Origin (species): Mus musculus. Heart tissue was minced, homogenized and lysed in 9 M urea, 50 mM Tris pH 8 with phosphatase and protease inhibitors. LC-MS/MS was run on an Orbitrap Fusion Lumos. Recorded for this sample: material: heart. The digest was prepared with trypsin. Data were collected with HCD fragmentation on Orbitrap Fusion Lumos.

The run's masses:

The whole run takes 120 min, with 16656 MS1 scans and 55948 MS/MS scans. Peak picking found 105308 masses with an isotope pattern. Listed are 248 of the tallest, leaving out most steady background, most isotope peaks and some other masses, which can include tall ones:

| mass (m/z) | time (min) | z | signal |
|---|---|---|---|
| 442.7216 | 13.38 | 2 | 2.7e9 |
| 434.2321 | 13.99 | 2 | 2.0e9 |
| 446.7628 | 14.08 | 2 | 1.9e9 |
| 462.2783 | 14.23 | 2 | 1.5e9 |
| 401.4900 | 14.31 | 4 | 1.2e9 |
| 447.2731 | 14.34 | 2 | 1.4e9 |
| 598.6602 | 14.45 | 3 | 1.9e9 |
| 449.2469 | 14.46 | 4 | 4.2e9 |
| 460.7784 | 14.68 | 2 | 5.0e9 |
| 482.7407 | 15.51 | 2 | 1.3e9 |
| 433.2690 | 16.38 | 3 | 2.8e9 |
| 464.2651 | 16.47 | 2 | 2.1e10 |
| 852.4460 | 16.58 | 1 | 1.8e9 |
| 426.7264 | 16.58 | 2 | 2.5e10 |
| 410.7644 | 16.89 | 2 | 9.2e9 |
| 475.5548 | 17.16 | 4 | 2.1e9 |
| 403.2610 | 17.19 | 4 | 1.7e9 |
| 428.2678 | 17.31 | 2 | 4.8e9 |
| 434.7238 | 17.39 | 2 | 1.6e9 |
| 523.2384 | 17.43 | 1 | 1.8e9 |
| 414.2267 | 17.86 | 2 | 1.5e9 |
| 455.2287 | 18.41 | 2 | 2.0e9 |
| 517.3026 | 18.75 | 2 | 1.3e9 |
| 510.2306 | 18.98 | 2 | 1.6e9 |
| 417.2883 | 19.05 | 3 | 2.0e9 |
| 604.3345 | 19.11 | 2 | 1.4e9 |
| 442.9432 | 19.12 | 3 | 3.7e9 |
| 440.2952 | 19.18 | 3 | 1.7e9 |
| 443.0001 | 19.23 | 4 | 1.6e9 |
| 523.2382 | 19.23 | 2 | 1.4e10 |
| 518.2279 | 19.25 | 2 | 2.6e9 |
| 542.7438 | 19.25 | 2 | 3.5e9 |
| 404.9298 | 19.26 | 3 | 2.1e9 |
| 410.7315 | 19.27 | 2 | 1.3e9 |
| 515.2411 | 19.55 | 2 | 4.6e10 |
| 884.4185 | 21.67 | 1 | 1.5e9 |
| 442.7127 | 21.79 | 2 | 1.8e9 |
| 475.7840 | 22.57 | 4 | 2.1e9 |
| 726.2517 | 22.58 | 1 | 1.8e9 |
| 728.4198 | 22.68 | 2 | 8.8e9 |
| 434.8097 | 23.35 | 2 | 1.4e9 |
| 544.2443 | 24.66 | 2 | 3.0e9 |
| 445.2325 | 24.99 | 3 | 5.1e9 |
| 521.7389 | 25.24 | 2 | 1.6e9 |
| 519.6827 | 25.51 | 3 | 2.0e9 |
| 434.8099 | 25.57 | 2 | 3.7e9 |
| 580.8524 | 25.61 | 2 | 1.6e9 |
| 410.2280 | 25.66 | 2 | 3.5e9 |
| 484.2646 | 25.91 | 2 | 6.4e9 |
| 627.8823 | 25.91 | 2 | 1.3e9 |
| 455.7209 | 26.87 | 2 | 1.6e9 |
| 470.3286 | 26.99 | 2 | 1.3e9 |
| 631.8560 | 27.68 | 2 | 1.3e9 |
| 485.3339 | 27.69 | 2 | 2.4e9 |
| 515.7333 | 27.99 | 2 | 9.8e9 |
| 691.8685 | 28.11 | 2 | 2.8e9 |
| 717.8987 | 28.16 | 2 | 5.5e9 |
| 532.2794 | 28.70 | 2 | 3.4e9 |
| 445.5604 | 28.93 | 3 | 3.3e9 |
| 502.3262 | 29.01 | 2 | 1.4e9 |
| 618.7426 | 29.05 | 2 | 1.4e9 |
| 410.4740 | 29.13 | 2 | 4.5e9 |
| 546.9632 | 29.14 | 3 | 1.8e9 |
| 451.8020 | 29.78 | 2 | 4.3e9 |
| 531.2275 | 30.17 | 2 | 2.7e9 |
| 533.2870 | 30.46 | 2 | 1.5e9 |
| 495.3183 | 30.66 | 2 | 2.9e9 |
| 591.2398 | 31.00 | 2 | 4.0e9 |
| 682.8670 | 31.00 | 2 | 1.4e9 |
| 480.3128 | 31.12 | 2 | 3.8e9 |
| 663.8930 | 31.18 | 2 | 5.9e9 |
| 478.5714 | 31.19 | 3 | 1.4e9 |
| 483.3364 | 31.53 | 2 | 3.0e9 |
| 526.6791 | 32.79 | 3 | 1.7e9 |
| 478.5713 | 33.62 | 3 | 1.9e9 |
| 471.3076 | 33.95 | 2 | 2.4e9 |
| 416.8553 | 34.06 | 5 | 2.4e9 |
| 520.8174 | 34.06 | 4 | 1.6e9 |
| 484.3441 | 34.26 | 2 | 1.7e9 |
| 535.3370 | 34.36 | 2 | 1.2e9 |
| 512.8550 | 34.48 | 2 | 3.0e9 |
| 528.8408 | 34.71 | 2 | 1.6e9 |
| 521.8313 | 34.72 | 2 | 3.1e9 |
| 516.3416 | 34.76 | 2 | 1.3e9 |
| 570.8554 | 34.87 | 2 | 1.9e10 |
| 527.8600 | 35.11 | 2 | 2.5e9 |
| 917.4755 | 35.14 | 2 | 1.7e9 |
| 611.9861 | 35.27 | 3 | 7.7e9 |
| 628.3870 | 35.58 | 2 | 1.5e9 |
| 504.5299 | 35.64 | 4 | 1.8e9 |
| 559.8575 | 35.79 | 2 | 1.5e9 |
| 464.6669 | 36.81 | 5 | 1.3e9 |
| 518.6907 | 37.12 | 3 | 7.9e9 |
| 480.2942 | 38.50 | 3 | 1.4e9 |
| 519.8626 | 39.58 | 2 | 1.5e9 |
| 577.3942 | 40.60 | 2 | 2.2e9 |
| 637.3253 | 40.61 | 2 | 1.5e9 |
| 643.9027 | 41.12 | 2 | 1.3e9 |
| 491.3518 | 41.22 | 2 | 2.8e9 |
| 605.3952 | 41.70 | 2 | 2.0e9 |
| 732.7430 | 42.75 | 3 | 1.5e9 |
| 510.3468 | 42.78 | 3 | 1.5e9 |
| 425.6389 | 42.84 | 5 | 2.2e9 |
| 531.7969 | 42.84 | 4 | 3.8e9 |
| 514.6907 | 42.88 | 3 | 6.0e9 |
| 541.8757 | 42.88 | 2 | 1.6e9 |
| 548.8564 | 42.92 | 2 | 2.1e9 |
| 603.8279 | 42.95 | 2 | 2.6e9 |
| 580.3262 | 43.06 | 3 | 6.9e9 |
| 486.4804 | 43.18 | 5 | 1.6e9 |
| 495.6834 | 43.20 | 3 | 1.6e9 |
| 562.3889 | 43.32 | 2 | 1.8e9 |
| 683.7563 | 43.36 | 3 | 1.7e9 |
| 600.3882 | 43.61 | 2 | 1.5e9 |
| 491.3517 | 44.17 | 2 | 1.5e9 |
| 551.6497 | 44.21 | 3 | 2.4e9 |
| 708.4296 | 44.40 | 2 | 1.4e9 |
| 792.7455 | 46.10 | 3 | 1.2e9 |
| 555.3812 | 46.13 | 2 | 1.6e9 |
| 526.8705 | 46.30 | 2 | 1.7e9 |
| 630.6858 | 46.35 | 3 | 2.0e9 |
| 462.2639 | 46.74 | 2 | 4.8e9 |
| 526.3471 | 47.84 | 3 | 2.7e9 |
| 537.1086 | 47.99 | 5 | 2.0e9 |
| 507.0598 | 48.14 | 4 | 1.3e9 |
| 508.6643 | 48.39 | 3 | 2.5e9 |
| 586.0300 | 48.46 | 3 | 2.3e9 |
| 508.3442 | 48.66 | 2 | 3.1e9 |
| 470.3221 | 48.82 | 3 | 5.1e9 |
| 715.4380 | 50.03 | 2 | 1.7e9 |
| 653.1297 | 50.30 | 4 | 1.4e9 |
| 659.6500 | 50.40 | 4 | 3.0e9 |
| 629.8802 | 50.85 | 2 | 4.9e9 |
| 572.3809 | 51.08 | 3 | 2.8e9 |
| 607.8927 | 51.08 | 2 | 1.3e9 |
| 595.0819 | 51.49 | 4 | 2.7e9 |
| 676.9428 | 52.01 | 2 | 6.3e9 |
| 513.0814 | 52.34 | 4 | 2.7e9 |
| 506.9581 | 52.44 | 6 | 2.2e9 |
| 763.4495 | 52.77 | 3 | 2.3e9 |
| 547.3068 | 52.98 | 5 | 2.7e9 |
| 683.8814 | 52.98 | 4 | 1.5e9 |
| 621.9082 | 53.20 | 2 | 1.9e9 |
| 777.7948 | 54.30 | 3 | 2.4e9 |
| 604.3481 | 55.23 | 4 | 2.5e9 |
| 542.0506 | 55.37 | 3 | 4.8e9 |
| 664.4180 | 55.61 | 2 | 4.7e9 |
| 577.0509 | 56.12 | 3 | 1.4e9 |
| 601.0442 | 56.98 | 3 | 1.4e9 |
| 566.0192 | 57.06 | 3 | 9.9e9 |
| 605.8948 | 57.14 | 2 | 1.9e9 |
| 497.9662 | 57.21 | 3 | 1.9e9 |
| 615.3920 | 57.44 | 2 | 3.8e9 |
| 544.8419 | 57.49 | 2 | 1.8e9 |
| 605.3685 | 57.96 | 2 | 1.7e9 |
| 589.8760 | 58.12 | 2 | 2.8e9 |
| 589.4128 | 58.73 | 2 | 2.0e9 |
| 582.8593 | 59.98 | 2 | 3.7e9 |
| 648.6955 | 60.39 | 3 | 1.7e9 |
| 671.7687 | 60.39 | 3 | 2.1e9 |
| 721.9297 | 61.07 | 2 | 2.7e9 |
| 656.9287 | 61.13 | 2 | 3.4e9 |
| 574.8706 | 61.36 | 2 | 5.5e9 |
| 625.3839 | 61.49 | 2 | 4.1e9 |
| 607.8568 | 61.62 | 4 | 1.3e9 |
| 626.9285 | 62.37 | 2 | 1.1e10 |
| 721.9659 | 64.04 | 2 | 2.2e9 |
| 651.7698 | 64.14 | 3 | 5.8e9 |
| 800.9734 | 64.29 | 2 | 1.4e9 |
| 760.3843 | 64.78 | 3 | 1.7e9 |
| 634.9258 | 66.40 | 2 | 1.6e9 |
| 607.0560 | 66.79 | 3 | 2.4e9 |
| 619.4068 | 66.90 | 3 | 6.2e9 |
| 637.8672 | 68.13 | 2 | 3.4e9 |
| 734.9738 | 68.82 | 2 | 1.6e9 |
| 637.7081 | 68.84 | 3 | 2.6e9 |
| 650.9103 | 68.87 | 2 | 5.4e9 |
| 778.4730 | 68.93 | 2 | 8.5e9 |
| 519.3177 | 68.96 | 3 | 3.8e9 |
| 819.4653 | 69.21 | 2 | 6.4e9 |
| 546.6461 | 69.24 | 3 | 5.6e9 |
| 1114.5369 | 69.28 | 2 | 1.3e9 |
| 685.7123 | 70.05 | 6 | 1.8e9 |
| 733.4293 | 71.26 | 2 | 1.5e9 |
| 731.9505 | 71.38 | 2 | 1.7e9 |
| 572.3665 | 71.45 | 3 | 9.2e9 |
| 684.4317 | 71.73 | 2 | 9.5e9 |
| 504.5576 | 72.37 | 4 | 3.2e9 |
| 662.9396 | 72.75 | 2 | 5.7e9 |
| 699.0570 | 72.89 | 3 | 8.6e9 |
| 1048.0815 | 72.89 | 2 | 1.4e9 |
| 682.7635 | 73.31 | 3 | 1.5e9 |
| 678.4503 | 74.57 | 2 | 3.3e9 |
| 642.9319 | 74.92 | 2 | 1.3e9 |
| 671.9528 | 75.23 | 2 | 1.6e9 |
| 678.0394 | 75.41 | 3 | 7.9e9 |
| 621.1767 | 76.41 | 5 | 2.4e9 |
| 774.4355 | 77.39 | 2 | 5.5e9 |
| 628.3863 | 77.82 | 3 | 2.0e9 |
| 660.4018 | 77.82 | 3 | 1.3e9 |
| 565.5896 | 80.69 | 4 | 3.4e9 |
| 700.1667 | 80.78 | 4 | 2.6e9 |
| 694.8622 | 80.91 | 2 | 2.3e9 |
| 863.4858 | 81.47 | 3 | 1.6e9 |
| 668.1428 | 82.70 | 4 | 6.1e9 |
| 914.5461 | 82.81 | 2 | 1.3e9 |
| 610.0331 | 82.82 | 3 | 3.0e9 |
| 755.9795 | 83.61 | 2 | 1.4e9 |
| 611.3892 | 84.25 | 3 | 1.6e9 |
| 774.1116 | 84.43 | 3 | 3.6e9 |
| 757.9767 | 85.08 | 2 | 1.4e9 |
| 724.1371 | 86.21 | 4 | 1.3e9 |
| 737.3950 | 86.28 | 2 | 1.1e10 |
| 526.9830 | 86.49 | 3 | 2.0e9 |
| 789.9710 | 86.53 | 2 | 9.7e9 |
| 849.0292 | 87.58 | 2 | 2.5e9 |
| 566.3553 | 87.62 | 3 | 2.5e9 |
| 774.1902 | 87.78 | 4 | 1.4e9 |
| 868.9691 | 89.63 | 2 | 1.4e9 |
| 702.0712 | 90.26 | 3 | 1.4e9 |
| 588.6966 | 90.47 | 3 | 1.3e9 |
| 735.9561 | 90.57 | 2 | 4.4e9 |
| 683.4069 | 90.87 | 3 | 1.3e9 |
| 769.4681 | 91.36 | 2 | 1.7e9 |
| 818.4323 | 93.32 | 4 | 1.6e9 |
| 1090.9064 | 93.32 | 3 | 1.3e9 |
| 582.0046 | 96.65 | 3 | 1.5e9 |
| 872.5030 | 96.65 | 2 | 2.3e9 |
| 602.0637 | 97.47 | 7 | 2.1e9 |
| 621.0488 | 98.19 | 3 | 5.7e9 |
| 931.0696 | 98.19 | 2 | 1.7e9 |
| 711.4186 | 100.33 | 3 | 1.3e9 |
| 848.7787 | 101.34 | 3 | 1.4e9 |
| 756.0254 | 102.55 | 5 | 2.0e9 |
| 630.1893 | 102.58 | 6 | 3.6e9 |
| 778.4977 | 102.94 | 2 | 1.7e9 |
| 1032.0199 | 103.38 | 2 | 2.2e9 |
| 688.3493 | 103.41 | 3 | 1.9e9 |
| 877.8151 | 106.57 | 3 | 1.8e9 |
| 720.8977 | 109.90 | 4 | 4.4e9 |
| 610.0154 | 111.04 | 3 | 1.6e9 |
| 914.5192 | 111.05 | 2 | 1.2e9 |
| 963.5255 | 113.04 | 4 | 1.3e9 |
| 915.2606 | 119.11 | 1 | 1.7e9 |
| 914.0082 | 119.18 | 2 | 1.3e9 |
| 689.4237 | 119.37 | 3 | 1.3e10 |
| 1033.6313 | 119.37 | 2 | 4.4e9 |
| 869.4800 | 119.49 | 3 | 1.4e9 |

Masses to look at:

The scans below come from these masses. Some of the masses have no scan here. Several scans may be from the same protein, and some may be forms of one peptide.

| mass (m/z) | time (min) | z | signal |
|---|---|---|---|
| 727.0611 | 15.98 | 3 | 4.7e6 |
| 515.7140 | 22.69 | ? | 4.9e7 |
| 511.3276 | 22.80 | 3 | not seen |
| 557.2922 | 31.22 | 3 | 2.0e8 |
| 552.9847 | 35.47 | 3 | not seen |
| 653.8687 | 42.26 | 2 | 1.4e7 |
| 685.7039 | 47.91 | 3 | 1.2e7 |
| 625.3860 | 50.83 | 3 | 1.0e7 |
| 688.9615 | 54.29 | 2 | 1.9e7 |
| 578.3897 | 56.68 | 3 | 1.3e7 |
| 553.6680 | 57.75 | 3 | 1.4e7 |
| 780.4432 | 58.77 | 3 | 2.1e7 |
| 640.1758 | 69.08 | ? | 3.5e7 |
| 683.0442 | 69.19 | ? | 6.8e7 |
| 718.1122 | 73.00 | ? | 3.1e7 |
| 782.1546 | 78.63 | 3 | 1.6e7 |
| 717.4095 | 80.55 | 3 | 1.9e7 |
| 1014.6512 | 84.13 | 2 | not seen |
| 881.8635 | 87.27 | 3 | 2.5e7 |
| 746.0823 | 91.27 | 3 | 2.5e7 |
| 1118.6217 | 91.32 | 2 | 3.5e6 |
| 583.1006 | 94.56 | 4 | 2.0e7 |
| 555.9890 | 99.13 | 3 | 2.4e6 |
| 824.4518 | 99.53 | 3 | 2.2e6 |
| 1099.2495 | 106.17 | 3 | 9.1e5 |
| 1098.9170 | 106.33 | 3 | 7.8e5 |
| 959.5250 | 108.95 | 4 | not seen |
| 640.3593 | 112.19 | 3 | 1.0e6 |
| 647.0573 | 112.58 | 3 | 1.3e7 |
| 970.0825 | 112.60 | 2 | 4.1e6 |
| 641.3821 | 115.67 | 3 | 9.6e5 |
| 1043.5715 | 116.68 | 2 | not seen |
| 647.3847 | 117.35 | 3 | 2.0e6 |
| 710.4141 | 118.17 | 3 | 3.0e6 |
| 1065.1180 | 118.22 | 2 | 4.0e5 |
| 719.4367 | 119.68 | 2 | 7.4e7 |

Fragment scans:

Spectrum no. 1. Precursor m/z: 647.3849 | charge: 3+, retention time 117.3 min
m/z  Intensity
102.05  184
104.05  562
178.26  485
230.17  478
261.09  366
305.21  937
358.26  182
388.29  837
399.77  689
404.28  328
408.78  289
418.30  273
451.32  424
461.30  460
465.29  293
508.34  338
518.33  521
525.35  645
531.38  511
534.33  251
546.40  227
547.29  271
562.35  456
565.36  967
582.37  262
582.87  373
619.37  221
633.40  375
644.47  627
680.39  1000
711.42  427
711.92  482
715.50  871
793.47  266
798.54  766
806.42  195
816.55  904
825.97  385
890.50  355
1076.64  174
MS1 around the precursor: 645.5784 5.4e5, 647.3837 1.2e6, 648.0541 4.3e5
Identified fragments: immonium E 102.05 | immonium M 104.05 | internal-ME 261.09 | tag ion 305.21 | b1 418.30 | y1 451.32 | y2 508.34 | b2 531.38 | y3 565.36 | b3 644.47 | y4 680.39 | b4 715.50 | y5 793.47 | b5-H2O 798.54 | b5 816.55 | b7 1076.64
Candidates:
1. (+304.21)-LLLATMEALN(+0.98)GGK(+304.21) | near certain

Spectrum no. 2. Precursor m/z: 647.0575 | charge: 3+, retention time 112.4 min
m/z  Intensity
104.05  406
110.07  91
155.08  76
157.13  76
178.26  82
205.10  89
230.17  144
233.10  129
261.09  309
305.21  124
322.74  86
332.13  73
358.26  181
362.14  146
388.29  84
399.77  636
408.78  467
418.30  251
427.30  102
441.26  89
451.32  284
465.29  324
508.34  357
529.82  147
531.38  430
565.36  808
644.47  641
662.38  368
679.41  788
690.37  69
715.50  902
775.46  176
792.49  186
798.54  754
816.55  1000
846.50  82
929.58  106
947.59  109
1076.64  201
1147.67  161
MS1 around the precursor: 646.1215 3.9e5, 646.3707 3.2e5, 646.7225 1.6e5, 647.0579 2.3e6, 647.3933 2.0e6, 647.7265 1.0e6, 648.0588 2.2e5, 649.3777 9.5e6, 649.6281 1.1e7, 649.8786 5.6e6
Against scan 1, the neutral mass is about 0.98 Da lighter. Shared peaks include that scan's b2, b3, b4, b5, b7, y1, y2 and y3. Shifted by that mass: scan 1's y4 to 679.41, y5 to 792.49.
Identified fragments: immonium M 104.05 | internal-TM-CO 205.10 | internal-TM 233.10 | internal-ME 261.09 | tag ion 305.21 | internal-MEA 332.13 | internal-TME 362.14 | b1 418.30 | y1 451.32 | y2 508.34 | b2 531.38 | y3 565.36 | b3 644.47 | y4-NH3 662.38 | y4 679.41 | b4 715.50 | y5-NH3 775.46 | y5 792.49 | b5-H2O 798.54 | b5 816.55 | y6-NH3 846.50 | b6-H2O 929.58 | b6 947.59 | b7 1076.64 | b8 1147.67
Candidates:
1. (+304.21)-LLLATMEALNGGK(+304.21) | near certain

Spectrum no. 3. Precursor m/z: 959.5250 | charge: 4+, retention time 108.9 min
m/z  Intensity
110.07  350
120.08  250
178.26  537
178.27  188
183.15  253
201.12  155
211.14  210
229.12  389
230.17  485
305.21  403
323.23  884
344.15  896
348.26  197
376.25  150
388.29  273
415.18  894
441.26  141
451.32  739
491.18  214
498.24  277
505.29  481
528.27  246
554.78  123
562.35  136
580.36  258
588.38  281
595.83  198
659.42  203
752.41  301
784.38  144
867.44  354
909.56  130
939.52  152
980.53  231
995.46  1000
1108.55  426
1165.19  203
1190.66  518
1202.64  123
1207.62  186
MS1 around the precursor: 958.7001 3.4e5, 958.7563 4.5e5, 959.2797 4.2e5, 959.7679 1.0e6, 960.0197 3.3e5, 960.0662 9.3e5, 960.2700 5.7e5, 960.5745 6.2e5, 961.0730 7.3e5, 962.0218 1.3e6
Identified fragments: immonium F 120.08 | tag ion 305.21 | internal-DDI 344.15 | a1 348.26 | b1 376.25 | y1 451.32 | internal-PYDD 491.18 | b2 505.29 | y2-H2O 562.35 | y2 580.36 | y8++ 595.83 | y4 752.41 | y5 867.44 | y6 980.53 | b6 995.46 | b7 1108.55 | y8 1190.66 | b8 1207.62
Candidates:
1. (+304.21)-AEPYDDIVGETVEK(+304.21)TEFIPLLDGDEK(+304.21) | very likely

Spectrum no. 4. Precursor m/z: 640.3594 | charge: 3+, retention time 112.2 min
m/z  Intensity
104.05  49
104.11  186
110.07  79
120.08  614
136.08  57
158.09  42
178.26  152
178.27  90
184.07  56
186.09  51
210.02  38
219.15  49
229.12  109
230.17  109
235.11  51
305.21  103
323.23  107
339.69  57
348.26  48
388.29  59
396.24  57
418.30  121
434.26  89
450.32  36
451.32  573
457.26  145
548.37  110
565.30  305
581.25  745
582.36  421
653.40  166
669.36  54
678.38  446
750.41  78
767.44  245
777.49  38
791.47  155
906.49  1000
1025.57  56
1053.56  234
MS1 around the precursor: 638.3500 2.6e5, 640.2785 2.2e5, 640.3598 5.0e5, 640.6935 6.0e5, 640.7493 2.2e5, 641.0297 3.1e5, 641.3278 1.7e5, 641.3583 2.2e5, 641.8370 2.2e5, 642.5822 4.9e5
Identified fragments: immonium M 104.05 | immonium F 120.08 | internal-NA-CO 158.09 | internal-NA 186.09 | internal-LD 229.12 | tag ion 305.21 | b1 434.26 | y1 451.32 | b2 565.30 | y2 582.36 | y3 653.40 | b3 678.38 | y4-NH3 750.41 | y4 767.44 | b4 791.47 | b5 906.49 | a6 1025.57 | b6 1053.56
Candidates:
1. (+304.21)-EMLLDFVNAMK(+304.21) | near certain

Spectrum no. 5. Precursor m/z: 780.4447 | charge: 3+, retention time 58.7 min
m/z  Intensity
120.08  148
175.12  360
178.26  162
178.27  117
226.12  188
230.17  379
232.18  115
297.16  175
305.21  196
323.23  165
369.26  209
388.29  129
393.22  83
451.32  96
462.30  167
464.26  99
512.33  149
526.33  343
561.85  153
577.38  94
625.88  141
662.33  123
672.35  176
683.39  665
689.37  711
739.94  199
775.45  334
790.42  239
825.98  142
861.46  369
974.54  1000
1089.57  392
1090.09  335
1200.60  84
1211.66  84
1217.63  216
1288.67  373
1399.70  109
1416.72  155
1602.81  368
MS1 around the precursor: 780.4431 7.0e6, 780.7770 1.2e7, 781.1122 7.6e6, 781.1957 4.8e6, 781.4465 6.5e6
Identified fragments: immonium F 120.08 | y1 175.12 | internal-PQ 226.12 | internal-PQA 297.16 | tag ion 305.21 | b1++ 369.26 | y3 393.22 | b2++ 462.30 | y4 464.26 | b3++ 526.33 | b4++ 561.85 | b5++ 625.88 | y6-NH3 672.35 | b6++ 683.39 | y6 689.37 | b7++ 739.94 | b8++ 775.45 | y7 790.42 | b9++ 825.98 | y8 861.46 | y9 974.54 | y10 1089.57 | y11-NH3 1200.60 | y11 1217.63 | y12 1288.67 | y13-NH3 1399.70 | y13 1416.72 | y14 1602.81
Candidates:
1. (+304.21)-K(+304.21)WQAQDLATPQAFAR | near certain

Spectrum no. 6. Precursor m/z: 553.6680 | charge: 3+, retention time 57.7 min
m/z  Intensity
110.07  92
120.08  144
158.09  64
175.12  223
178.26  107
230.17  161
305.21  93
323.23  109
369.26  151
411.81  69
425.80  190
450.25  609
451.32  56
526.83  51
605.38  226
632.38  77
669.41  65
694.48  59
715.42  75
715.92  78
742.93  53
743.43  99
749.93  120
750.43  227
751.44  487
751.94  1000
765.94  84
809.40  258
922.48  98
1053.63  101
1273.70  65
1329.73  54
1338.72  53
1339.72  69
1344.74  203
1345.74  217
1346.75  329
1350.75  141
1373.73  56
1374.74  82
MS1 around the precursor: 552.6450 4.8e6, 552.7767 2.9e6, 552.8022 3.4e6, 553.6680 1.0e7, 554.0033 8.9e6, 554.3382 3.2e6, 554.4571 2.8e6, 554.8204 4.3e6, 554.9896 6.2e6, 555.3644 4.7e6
Identified fragments: immonium F 120.08 | y1-NH3 158.09 | y1 175.12 | tag ion 305.21 | b1++ 369.26 | b2++ 425.80 | y3 450.25 | b5++ 605.38 | b6++ 669.41 | y6 809.40 | y7 922.48
Candidates:
1. (+304.21)-K(+304.21)LPFDQFR | near certain

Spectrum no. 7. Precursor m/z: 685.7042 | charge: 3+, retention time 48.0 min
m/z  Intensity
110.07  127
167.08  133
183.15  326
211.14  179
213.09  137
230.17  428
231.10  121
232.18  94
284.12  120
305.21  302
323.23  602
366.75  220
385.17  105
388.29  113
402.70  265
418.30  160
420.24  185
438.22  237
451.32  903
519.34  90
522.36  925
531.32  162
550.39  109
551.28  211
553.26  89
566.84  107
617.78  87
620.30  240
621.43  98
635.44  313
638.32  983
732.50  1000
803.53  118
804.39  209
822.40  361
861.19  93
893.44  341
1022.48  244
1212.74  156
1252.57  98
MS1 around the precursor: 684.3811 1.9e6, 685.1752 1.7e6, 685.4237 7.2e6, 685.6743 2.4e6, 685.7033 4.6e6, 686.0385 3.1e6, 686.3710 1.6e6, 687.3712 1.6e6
Identified fragments: internal-PL-CO 183.15 | internal-PL 211.14 | internal-ET-H2O 213.09 | internal-ET 231.10 | tag ion 305.21 | y4++ 366.75 | internal-PSAE 385.17 | b1 420.24 | y1 451.32 | y2 522.36 | b2 551.28 | b3-H2O 620.30 | y3 635.44 | b3 638.32 | y4 732.50 | y5 803.53 | b5-H2O 804.39 | b5 822.40 | b6 893.44 | b7 1022.48 | b9 1252.57
Candidates:
1. (+304.21)-DMSPSAETEAPLAK(+304.21) | near certain

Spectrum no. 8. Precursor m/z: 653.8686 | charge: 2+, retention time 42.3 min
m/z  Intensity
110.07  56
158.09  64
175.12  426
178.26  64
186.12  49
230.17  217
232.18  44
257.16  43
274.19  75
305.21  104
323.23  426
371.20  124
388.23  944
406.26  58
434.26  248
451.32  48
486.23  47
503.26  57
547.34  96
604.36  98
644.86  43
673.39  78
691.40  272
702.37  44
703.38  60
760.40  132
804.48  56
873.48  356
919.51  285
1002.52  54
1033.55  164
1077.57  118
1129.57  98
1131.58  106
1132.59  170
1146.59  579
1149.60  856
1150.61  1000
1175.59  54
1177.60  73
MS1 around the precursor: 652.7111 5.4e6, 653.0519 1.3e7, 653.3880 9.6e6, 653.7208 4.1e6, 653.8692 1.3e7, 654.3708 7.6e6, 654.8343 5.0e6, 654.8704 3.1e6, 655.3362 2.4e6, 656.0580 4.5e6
Identified fragments: y1-NH3 158.09 | y1 175.12 | y2-NH3 257.16 | y2 274.19 | tag ion 305.21 | y3-NH3 371.20 | y3 388.23 | a1 406.26 | b1 434.26 | y4 503.26 | b2 547.34 | b3 604.36 | precursor-H2O++ 644.86 | b4-H2O 673.39 | b4 691.40 | y6 703.38 | y7 760.40 | b5 804.48 | y8 873.48 | b6 919.51 | b7 1033.55
Candidates:
1. (+304.21)-ELGSLDNVR | near certain

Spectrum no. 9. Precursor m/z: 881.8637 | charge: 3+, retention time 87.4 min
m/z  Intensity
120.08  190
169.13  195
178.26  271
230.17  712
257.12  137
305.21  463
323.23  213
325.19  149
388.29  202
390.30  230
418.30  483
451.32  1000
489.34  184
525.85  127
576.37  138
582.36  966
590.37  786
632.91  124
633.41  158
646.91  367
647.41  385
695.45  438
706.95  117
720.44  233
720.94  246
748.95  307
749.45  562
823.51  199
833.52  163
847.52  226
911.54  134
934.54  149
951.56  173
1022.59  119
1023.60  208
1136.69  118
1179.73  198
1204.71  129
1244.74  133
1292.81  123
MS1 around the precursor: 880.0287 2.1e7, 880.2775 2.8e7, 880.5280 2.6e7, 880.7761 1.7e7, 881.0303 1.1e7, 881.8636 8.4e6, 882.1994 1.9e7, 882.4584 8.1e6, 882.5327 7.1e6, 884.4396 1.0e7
Identified fragments: immonium F 120.08 | internal-QQ 257.12 | tag ion 305.21 | internal-PVQ 325.19 | a1 390.30 | b1 418.30 | y1 451.32 | b2 489.34 | b4++ 525.85 | y2 582.36 | b5++ 590.37 | b6++ 646.91 | b6++ isotope 647.41 | y3 695.45 | b7++ 720.44 | b7++ isotope 720.94 | b8++ 748.95 | y4 823.51 | y5-NH3 934.54 | y5 951.56 | b5 1179.73 | y8 1204.71 | b6 1292.81
Candidates:
1. (+304.21)-IAK(+304.21)EEIFGPVQQIMK(+304.21) | near certain

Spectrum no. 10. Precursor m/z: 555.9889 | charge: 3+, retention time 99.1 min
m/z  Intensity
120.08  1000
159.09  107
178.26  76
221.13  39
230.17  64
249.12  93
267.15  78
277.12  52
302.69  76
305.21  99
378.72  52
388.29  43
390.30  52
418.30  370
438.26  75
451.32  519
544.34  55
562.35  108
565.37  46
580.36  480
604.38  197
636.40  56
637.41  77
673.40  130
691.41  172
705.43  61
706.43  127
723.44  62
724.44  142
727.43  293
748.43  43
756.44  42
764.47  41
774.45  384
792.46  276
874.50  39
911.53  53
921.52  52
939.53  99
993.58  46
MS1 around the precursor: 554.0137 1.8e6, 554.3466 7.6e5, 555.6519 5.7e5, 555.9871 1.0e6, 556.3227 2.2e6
Identified fragments: immonium F 120.08 | immonium W 159.09 | internal-TF-CO 221.13 | internal-TF 249.12 | internal-FE 277.12 | tag ion 305.21 | a1 390.30 | b1 418.30 | y1 451.32 | y2-H2O 562.35 | y2 580.36 | b2 604.38 | b3-H2O 673.40 | b3 691.41 | y3 727.43 | a4 764.47 | b4-H2O 774.45 | b4 792.46 | y4 874.50 | a5 911.53 | b5-H2O 921.52 | b5 939.53
Candidates:
1. (+304.21)-LWSTFFEK(+304.21) | near certain

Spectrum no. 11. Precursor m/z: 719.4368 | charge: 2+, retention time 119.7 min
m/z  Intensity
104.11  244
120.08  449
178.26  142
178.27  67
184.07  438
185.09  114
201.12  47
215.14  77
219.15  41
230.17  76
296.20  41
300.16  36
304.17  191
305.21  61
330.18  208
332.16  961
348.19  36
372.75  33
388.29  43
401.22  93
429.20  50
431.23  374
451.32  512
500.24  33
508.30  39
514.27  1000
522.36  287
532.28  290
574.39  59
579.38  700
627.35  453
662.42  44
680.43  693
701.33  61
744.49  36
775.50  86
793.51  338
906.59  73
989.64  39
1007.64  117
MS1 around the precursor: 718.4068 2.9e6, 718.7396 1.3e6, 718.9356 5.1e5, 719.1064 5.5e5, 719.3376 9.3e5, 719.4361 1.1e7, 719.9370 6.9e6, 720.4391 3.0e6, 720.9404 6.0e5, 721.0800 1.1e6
Identified fragments: immonium F 120.08 | b2 185.09 | internal-VT 201.12 | internal-TL 215.14 | a3 304.17 | tag ion 305.21 | internal-FVT-H2O 330.18 | b3 332.16 | internal-FVT 348.19 | b4 431.23 | y1 451.32 | b5-H2O 514.27 | y2 522.36 | b5 532.28 | y3 579.38 | b6-H2O 627.35 | y4-H2O 662.42 | y4 680.43 | y5-H2O 775.50 | y5 793.51 | y6 906.59 | y7-H2O 989.64 | y7 1007.64
Candidates:
1. (+42.01)-AAFVTLLTGAK(+304.21) | near certain

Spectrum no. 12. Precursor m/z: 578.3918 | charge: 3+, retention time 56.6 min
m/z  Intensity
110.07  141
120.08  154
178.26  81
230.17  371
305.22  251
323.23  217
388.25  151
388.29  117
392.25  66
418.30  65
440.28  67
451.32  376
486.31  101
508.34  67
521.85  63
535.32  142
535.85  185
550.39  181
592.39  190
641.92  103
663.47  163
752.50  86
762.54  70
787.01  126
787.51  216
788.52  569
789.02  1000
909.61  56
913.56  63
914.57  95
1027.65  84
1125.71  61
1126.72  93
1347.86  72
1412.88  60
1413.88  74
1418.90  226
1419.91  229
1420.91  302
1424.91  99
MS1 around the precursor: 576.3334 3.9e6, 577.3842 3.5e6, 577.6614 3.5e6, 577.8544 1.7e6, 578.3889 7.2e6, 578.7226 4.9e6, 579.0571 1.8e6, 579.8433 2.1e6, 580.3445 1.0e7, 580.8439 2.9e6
Identified fragments: immonium F 120.08 | tag ion 305.22 | b1 392.25 | y1 451.32 | b3++ 486.31 | b4++ 535.85 | y2 550.39 | b5++ 592.39 | b6++ 641.92 | y3 663.47 | y4 762.54 | y5 909.61
Candidates:
1. (+304.21)-SK(+304.21)FVLVK(+304.21) | near certain

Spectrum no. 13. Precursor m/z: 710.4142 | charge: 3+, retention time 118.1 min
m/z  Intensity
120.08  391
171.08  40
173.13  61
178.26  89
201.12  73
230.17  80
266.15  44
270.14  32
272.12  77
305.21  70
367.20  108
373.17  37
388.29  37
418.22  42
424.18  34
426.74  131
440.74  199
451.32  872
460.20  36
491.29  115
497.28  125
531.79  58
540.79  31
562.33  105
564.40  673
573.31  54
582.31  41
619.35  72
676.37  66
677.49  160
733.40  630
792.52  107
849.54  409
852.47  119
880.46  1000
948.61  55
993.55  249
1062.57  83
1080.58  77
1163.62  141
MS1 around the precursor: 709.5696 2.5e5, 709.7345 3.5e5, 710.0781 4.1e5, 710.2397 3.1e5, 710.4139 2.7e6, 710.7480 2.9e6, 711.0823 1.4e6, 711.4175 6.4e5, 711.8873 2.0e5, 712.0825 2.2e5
Identified fragments: immonium F 120.08 | internal-LS-CO 173.13 | internal-LS 201.12 | internal-VGD 272.12 | tag ion 305.21 | internal-TVGD 373.17 | y1 451.32 | b1 491.29 | b2 562.33 | y2 564.40 | b3 619.35 | b4 676.37 | y3 677.49 | b5 733.40 | y4 792.52 | y5 849.54 | a6 852.47 | b6 880.46 | y6 948.61 | b7 993.55 | b8-H2O 1062.57 | b8 1080.58 | b9-H2O 1163.62
Candidates:
1. (+304.21)-WAGGGFLSTVGDLLK(+304.21) | near certain

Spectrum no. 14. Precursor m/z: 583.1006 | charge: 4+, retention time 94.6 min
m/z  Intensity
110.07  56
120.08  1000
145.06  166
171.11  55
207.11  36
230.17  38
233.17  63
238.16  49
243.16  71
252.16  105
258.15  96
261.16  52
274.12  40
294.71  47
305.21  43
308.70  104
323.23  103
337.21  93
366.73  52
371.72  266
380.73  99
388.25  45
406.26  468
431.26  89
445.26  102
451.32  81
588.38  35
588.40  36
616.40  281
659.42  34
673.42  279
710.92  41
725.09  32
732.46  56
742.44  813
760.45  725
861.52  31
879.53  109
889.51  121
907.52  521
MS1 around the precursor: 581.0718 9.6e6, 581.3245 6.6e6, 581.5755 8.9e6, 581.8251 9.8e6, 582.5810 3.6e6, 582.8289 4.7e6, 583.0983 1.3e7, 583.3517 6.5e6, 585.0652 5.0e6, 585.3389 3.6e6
Identified fragments: none made
Candidates: no confident match

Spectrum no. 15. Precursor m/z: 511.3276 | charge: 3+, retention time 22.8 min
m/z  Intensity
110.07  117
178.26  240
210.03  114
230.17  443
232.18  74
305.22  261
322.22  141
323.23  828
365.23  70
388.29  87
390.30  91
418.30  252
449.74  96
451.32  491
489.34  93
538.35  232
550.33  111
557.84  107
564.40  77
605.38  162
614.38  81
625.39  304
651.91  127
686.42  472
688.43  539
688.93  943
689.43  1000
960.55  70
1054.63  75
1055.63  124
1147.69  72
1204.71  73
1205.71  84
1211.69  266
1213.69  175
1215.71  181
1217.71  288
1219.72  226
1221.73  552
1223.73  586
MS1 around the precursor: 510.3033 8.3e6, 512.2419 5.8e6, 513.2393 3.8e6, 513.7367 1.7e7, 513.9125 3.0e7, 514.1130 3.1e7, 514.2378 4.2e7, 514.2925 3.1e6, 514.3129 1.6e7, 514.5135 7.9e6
Identified fragments: none made
Candidates: unassigned

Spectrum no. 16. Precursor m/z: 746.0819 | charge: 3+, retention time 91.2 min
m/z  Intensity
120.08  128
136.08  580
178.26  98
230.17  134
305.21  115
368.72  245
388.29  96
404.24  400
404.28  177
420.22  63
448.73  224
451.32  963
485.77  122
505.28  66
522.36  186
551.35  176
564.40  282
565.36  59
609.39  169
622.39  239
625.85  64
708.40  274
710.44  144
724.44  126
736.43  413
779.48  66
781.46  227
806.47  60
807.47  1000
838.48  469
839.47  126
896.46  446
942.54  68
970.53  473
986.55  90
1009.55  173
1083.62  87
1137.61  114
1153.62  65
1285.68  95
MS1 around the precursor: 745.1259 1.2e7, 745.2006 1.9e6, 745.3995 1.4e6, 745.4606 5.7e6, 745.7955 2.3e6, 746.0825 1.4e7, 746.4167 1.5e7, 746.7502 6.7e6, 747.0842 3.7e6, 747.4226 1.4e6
Identified fragments: immonium F 120.08 | immonium Y 136.08 | tag ion 305.21 | b1 404.28 | y1 451.32 | b2 551.35 | y2 564.40 | b3 622.39 | y3 724.44 | b4 736.43 | a5 779.48 | y4 781.46 | b5 807.47 | y5 838.48 | a6 942.54 | b6 970.53 | b7 1083.62 | y8 1153.62 | b9 1285.68
Candidates:
1. (+304.21)-VFANAYLSDLGGC(+57.02)IK(+304.21) | near certain

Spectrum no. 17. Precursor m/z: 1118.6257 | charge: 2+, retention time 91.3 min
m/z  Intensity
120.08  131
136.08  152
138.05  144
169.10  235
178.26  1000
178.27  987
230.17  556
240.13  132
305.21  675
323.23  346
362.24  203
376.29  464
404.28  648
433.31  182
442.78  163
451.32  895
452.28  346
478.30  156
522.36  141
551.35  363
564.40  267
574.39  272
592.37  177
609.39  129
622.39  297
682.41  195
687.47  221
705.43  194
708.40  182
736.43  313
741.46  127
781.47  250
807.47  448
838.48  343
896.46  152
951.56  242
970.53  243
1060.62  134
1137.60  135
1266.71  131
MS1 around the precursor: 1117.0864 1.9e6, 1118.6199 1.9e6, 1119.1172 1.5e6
The same neutral mass as scan 16, in a different charge state and at about the same time. Recurring here: that scan's b2, b3, b4, b5, b6, y1, y2 and y5.
Identified fragments: immonium F 120.08 | immonium Y 136.08 | tag ion 305.21 | a1 376.29 | b1 404.28 | y1-H2O 433.31 | y1 451.32 | b2 551.35 | y2 564.40 | b3 622.39 | b4 736.43 | b5 807.47 | y5 838.48 | y6 951.56 | b6 970.53 | y9 1266.71
Candidates:
1. (+304.21)-VFANAYLSDLGGC(+57.02)IK(+304.21) | near certain

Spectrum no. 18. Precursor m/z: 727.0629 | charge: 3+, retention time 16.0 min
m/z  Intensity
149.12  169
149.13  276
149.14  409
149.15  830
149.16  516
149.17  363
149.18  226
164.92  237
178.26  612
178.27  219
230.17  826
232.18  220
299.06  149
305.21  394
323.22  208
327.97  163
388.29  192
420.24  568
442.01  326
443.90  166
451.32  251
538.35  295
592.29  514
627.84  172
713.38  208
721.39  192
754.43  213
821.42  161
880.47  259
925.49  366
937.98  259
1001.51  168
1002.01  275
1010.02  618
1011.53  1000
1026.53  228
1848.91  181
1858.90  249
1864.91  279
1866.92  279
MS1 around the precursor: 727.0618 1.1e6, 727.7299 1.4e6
Identified fragments: tag ion 305.21 | b1 420.24 | y1 451.32 | y2 538.35 | b3 592.29 | b6++ 627.84 | b8++ 713.38 | precursor-NH3+++ 721.39 | y4 754.43 | b10++ 821.42 | y11++ 880.47 | y6 925.49 | y7 1026.53
Candidates:
1. (+304.21)-DGDEK(+304.21)TGNSESK(+304.21) | near certain

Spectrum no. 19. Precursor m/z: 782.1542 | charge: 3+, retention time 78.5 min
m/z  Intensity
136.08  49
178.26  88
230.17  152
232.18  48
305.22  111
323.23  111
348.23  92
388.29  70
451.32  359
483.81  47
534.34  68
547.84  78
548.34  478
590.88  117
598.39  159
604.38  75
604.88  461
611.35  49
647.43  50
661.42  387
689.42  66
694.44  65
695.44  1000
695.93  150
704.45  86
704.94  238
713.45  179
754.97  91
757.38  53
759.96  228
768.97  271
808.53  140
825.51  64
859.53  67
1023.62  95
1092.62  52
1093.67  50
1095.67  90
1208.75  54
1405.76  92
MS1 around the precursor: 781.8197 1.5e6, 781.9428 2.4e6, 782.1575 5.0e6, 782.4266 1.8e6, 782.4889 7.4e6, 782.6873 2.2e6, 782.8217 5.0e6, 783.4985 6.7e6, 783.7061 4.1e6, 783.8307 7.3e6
Identified fragments: tag ion 305.22 | y3++ 348.23 | y1 451.32 | b3++ 483.81 | b4++ 548.34 | y2 598.39 | b5++ 604.88 | b6++ 661.42 | y3 695.44 | b7-H2O++ 695.93 | b7++ 704.94 | b8-H2O++ 759.96 | b8++ 768.97 | y4 808.53 | b9++ 825.51 | y6 1023.62 | b4 1095.67 | b5 1208.75
Candidates:
1. (+304.21)-K(+304.21)TQEILSQLPFK(+304.21) | near certain

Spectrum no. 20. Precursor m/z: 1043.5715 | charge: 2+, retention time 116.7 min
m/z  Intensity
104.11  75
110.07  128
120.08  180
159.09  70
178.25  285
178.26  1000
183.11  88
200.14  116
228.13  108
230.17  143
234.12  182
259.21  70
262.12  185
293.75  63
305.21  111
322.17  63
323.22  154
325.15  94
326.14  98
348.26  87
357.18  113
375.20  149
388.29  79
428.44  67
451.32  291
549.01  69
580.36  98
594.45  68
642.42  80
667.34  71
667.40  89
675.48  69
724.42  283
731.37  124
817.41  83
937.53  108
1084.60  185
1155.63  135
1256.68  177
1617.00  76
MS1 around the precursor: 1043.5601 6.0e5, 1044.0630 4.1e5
Identified fragments: immonium F 120.08 | a2 234.12 | b2 262.12 | tag ion 305.21 | internal-LEN 357.18 | b3 375.20 | y1 451.32 | y2 580.36 | y3 667.40 | y4 724.42 | b6 731.37 | y6 937.53 | y7 1084.60 | y8 1155.63 | y9 1256.68
Candidates:
1. NFLENLVTAFNVGSEK(+304.21) | very likely

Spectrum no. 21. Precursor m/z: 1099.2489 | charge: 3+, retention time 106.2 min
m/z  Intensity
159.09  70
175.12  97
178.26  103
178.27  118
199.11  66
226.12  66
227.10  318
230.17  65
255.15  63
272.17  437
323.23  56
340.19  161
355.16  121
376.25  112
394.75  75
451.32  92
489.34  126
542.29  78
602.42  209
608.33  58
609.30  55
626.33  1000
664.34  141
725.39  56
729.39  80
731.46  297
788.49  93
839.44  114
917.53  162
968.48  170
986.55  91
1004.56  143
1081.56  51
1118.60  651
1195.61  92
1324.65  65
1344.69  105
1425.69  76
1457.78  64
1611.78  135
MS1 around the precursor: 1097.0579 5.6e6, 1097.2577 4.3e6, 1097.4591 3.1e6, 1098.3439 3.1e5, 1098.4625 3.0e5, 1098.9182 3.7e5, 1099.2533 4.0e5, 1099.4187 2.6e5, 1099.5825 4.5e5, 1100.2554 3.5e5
Identified fragments: immonium W 159.09 | y1 175.12 | internal-PE-CO 199.11 | internal-PQ 226.12 | internal-PE 227.10 | y2-NH3 255.15 | y2 272.17 | internal-PEI 340.19 | internal-PQE 355.16 | b1 376.25 | b2 489.34 | b3 602.42 | y5-NH3 609.30 | y5 626.33 | y6 725.39 | b4 731.46 | b5 788.49 | y7 839.44 | b6 917.53 | y8 968.48 | b7-H2O 986.55 | b7 1004.56 | y9 1081.56 | b8 1118.60 | y10 1195.61 | y11 1324.65 | b10 1344.69 | y12 1425.69 | b11 1457.78 | y13 1611.78
Candidates:
1. (+304.21)-ALLEGESNPEILIWTENIENVPQEPR isolated at M+1 | near certain

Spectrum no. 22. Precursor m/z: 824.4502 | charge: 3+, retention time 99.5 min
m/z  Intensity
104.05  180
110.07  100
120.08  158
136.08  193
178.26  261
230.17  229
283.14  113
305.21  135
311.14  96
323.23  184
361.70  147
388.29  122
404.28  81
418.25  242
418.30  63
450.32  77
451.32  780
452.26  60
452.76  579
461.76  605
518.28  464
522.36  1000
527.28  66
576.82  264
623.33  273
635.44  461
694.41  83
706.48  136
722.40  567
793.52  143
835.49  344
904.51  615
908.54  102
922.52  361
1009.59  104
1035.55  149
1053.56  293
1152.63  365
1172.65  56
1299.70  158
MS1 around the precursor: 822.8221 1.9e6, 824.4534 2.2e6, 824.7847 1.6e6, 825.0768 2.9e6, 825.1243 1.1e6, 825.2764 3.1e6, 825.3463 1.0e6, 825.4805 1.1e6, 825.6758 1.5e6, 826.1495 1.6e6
Identified fragments: immonium M 104.05 | immonium F 120.08 | immonium Y 136.08 | internal-FY-CO 283.14 | tag ion 305.21 | internal-FY 311.14 | y1 451.32 | y2 522.36 | b4 623.33 | y3 635.44 | a5 694.41 | y4 706.48 | b5 722.40 | y5 793.52 | b6 835.49 | b7-H2O 904.51 | y6 908.54 | b7 922.52 | y7 1009.59 | b8-H2O 1035.55 | b8 1053.56 | b9 1152.63 | y8 1172.65 | b10 1299.70
Candidates:
1. (+304.21)-SSSGVLSMVFYTDSAIAK(+304.21) | near certain

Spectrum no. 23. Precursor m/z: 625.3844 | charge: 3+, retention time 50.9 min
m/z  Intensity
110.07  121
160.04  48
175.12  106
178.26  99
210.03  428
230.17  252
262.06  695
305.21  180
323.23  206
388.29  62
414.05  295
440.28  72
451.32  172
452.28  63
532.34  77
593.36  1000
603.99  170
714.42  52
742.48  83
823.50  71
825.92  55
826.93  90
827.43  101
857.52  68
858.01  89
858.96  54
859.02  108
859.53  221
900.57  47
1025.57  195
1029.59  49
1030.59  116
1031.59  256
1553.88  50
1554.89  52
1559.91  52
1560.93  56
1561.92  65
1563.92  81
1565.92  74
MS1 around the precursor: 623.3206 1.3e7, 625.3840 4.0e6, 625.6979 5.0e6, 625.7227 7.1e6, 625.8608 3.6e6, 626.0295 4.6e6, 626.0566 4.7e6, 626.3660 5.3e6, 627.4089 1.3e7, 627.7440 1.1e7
Identified fragments: tag ion 305.21 | y1 451.32 | b1 452.28 | b3 714.42
Candidates:
1. (+304.21)-FYVYNK(+304.21)K(+304.21) | very likely

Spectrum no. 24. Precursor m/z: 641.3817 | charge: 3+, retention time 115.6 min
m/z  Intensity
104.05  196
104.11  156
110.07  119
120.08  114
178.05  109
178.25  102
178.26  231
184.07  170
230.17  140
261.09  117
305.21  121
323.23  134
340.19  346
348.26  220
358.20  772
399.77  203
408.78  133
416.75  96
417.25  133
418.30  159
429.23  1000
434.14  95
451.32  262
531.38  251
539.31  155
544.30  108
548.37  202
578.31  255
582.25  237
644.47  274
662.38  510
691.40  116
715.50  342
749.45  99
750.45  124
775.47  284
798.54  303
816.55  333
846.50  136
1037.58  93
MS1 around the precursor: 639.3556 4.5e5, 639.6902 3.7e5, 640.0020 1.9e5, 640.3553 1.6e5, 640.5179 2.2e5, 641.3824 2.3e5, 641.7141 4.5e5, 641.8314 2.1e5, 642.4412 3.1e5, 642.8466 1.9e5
Relative to scan 2, the neutral mass is about 17.03 Da lighter. Recurring here: scan 2's b1, b2, b3, b4, b5 and y1. Moved by the same mass: that scan's y4 to 662.38, y5 to 775.47.
Identified fragments: immonium M 104.05 | tag ion 305.21 | b1 418.30 | y1 451.32 | b2 531.38 | b3 644.47 | y4 662.38 | b4 715.50 | y5 775.47 | b5-H2O 798.54 | b5 816.55 | y6 846.50
Candidates:
1. (+304.21)-LLLATMEALN(-17.03)GGK(+304.21) | likely

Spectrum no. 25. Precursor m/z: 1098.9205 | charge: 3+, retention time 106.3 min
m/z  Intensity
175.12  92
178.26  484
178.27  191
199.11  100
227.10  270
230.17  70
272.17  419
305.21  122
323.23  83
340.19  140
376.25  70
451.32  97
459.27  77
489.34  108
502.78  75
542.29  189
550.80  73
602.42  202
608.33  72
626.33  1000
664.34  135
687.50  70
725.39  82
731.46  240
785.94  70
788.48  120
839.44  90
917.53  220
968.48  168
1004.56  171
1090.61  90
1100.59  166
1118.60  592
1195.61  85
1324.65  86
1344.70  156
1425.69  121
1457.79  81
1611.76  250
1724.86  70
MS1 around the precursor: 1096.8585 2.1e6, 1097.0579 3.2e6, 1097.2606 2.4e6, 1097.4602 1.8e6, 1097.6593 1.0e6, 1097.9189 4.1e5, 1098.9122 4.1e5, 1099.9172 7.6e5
Identified fragments: y1 175.12 | internal-PE-CO 199.11 | internal-PE 227.10 | y2 272.17 | tag ion 305.21 | internal-PEI 340.19 | b1 376.25 | b2 489.34 | b3 602.42 | y5 626.33 | y6 725.39 | b4 731.46 | b5 788.48 | y7 839.44 | b6 917.53 | y8 968.48 | b7 1004.56 | a8 1090.61 | b8-H2O 1100.59 | b8 1118.60 | y10 1195.61 | y11 1324.65 | b10 1344.70 | y12 1425.69 | b11 1457.79 | y14 1724.86
Candidates:
1. (+304.21)-ALLEGESNPEILIWTENIENVPQEPR | very likely

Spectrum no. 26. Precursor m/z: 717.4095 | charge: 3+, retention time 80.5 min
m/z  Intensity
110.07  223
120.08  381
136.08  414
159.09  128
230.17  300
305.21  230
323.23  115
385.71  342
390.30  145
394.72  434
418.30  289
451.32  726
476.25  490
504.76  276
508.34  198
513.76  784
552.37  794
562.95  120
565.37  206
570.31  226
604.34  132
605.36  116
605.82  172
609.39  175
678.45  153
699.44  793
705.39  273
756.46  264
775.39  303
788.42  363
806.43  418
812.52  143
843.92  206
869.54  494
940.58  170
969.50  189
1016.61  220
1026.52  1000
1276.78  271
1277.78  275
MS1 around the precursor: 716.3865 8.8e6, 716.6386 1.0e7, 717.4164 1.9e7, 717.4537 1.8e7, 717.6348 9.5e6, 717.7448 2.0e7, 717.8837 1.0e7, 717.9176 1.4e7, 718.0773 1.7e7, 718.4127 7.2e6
Identified fragments: immonium F 120.08 | immonium Y 136.08 | tag ion 305.21 | y1 451.32 | y2 552.37 | b3 604.34 | y3 699.44 | b4 705.39 | b5-H2O 788.42 | b5 806.43 | y4 812.52 | y5 869.54 | y6 940.58 | b6 969.50 | b7 1026.52
Candidates:
1. (+304.21)-ANNTTYGLAAGLFTK(+304.21) | near certain

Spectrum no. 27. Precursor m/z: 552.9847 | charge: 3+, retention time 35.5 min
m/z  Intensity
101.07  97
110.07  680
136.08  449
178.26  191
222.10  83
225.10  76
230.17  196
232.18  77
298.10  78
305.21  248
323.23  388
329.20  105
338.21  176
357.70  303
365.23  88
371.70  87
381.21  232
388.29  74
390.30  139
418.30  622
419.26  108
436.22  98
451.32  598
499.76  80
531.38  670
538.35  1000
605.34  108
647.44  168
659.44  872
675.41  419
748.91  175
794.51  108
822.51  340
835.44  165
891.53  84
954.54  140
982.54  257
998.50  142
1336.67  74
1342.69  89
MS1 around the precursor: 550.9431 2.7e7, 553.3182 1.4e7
Identified fragments: immonium Q 101.07 | immonium H 110.07 | immonium Y 136.08 | internal-HS 225.10 | internal-C(+57.02)H 298.10 | tag ion 305.21 | y3-H2O++ 329.20 | y3++ 338.21 | a1 390.30 | b1 418.30 | y1 451.32 | y5++ 499.76 | b2 531.38 | y2 538.35 | b3 659.44 | y3 675.41 | a4 794.51 | b4 822.51 | y4 835.44 | a5 954.54 | b5 982.54 | y5 998.50
Candidates:
1. (+304.21)-LIQYC(+57.02)HSK(+304.21) | near certain

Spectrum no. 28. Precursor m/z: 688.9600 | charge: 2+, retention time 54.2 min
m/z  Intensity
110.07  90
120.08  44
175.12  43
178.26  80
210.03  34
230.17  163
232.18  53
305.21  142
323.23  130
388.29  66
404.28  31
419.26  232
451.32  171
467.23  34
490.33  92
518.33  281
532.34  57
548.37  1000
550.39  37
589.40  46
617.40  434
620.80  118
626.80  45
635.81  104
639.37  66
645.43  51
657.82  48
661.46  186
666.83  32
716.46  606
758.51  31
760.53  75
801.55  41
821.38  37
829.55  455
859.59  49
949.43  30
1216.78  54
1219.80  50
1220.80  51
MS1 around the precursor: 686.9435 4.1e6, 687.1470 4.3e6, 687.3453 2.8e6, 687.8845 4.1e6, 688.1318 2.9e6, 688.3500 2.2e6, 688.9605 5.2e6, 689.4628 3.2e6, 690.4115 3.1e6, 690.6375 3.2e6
Identified fragments: tag ion 305.21 | b1 419.26 | y1 451.32 | a2 490.33 | b2 518.33 | y2 548.37 | a3 589.40 | b3 617.40 | y3 661.46 | b4 716.46 | y4 760.53 | a5 801.55 | b5 829.55 | y5 859.59
Candidates:
1. (+304.21)-NVVVIPK(+304.21) | near certain

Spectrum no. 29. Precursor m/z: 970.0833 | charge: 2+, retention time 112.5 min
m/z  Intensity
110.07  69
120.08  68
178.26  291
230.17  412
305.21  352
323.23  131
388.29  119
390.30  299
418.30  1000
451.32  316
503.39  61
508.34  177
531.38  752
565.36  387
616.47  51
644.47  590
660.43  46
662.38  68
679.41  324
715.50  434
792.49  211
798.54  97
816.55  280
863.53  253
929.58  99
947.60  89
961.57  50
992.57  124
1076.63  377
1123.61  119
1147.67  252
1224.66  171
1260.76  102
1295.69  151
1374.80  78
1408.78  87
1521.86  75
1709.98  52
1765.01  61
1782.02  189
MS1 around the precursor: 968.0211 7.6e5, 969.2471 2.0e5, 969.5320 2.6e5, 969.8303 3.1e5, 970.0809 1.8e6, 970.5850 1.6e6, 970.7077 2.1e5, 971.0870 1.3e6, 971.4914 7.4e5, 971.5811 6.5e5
The same neutral mass as scan 2, in a different charge state and at about the same time. Shared peaks include scan 2's b6, b7, b8, y1, y2, y3, y4 and y5.
Identified fragments: tag ion 305.21 | a1 390.30 | b1 418.30 | y1 451.32 | a2 503.39 | y2 508.34 | b2 531.38 | y3 565.36 | a3 616.47 | b3 644.47 | y4-NH3 662.38 | y4 679.41 | b4 715.50 | y5 792.49 | b5-H2O 798.54 | b5 816.55 | y6 863.53 | b6-H2O 929.58 | b6 947.60 | precursor-NH3++ 961.57 | y7 992.57 | b7 1076.63 | y8 1123.61 | b8 1147.67 | y9 1224.66 | b9 1260.76 | y10 1295.69 | b10 1374.80 | y11 1408.78 | y12 1521.86
Candidates:
1. (+304.21)-LLLATMEALNGGK(+304.21) | near certain

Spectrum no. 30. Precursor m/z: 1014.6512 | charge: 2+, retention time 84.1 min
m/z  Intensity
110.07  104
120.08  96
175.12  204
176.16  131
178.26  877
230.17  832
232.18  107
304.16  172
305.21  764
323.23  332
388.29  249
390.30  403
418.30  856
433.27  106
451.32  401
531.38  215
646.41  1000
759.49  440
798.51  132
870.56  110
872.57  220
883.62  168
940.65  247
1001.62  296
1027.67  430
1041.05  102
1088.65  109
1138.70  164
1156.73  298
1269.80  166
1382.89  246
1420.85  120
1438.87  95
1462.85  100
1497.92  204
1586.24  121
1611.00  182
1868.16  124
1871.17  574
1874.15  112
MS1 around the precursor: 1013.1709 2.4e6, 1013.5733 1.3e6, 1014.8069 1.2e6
Identified fragments: tag ion 305.21 | a1 390.30 | b1 418.30 | y1 451.32 | b2 531.38 | b3 646.41 | b4 759.49 | b5 872.57 | y2 883.62 | y3 940.65 | b6 1001.62 | y4 1027.67 | b7 1088.65 | y5-H2O 1138.70 | y5 1156.73 | y6 1269.80 | y7 1382.89 | y8 1497.92 | y9 1611.00
Candidates:
1. (+304.21)-ILDLIESGK(+304.21)K(+304.21) | near certain

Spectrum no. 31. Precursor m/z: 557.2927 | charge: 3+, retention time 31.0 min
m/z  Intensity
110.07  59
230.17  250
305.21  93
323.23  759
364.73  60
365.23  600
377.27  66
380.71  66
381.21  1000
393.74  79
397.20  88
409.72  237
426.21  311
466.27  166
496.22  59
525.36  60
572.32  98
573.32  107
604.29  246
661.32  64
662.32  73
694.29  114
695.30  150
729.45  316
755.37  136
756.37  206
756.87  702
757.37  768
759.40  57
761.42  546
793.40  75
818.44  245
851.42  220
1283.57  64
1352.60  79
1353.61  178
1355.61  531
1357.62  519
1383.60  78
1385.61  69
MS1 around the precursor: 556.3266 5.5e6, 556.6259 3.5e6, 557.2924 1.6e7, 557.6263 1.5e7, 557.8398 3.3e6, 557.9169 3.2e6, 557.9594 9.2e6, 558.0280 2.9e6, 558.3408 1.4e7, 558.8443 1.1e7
Identified fragments: none made
Candidates: none found

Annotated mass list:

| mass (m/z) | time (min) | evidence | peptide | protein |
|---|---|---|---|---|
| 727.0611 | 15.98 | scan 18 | (+304.21)-DGDEK(+304.21)TGNSESK(+304.21) | Map4 |
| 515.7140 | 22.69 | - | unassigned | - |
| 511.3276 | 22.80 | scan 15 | unassigned | - |
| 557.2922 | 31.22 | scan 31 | unassigned | - |
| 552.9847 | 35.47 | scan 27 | (+304.21)-LIQYC(+57.02)HSK(+304.21) | Akr1b10 |
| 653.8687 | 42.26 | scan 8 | (+304.21)-ELGSLDNVR | Blvra |
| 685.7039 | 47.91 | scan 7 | (+304.21)-DMSPSAETEAPLAK(+304.21) | Map4 |
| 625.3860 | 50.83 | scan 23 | (+304.21)-FYVYNK(+304.21)K(+304.21) | Lactb |
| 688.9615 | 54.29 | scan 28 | (+304.21)-NVVVIPK(+304.21) | Akr1b10 (or a close relative) |
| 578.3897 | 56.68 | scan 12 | (+304.21)-SK(+304.21)FVLVK(+304.21) | Erp29 |
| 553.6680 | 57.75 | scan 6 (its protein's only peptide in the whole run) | (+304.21)-K(+304.21)LPFDQFR | Entpd1 (rests on one peptide) |
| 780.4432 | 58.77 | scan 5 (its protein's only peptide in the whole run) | (+304.21)-K(+304.21)WQAQDLATPQAFAR | Sirt5 (rests on one peptide) |
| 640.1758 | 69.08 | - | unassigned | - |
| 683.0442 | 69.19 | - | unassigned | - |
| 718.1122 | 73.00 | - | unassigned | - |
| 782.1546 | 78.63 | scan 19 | (+304.21)-K(+304.21)TQEILSQLPFK(+304.21) | Glrx |
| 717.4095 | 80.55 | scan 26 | (+304.21)-ANNTTYGLAAGLFTK(+304.21) | Aldh1a1 |
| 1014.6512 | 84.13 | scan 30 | (+304.21)-ILDLIESGK(+304.21)K(+304.21) | Aldh1a1 |
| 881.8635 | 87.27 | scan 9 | (+304.21)-IAK(+304.21)EEIFGPVQQIMK(+304.21) | Aldh1a1 (or a close relative) |
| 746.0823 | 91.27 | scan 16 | (+304.21)-VFANAYLSDLGGC(+57.02)IK(+304.21) | Aldh1a1 |
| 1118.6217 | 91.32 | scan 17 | (+304.21)-VFANAYLSDLGGC(+57.02)IK(+304.21) | Aldh1a1 |
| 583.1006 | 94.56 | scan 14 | unassigned | - |
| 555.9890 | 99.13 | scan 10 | (+304.21)-LWSTFFEK(+304.21) | Akr1b10 |
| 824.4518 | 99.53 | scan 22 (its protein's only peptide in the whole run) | (+304.21)-SSSGVLSMVFYTDSAIAK(+304.21) | Nrp1 (rests on one peptide) |
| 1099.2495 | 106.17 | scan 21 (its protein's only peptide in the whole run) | (+304.21)-ALLEGESNPEILIWTENIENVPQEPR isolated at M+1 | Synm (rests on one peptide) |
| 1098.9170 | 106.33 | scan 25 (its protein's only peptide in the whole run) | (+304.21)-ALLEGESNPEILIWTENIENVPQEPR | Synm (rests on one peptide) |
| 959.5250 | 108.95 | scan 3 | (+304.21)-AEPYDDIVGETVEK(+304.21)TEFIPLLDGDEK(+304.21) | Map4 |
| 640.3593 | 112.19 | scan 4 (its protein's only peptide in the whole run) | (+304.21)-EMLLDFVNAMK(+304.21) | Lmod3 (rests on one peptide) |
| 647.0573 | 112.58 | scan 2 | (+304.21)-LLLATMEALNGGK(+304.21) | Aldh1a1 |
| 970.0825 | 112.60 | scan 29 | (+304.21)-LLLATMEALNGGK(+304.21) | Aldh1a1 |
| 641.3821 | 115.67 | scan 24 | (+304.21)-LLLATMEALN(-17.03)GGK(+304.21) (uncertain) | Aldh1a1, if the peptide is right |
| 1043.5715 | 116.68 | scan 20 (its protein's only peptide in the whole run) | NFLENLVTAFNVGSEK(+304.21) | Col14a1 (rests on one peptide) |
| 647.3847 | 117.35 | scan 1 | (+304.21)-LLLATMEALN(+0.98)GGK(+304.21) | Aldh1a1 |
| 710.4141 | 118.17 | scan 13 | (+304.21)-WAGGGFLSTVGDLLK(+304.21) | Lactb |
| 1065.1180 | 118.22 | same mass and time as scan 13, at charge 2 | (+304.21)-WAGGGFLSTVGDLLK(+304.21) | Lactb |
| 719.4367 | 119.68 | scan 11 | (+42.01)-AAFVTLLTGAK(+304.21) | Akr1b10 |

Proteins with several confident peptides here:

- Scans 1, 2, 9, 16, 17, 26, 29 and 30: 5 peptides of Aldehyde dehydrogenase 1A1 (Aldh1a1, P24549). These scans cover residues 101-128, 354-363, 396-410 and 421-435 of its 501 residues. 1 of the peptides could also come from a close relative. Scan 24 may belong here too.
- Scans 3, 7 and 18: 3 peptides of Microtubule-associated protein 4 (Map4, P27546). These scans cover residues 31-63 and 515-528 of its 1125 residues.
- Scans 10, 11, 27 and 28: 4 peptides of aldose reductase (Akr1b10, Q8BIV6). These scans cover residues 2-12, 79-86, 196-203 and 257-263 of its 316 residues. 1 of the peptides could also come from a close relative.
- Scans 13 and 23: 2 peptides of Serine beta-lactamase-like protein LACTB, mitochondrial (Lactb, Q9EP89). These scans cover residues 378-384 and 399-413 of its 551 residues.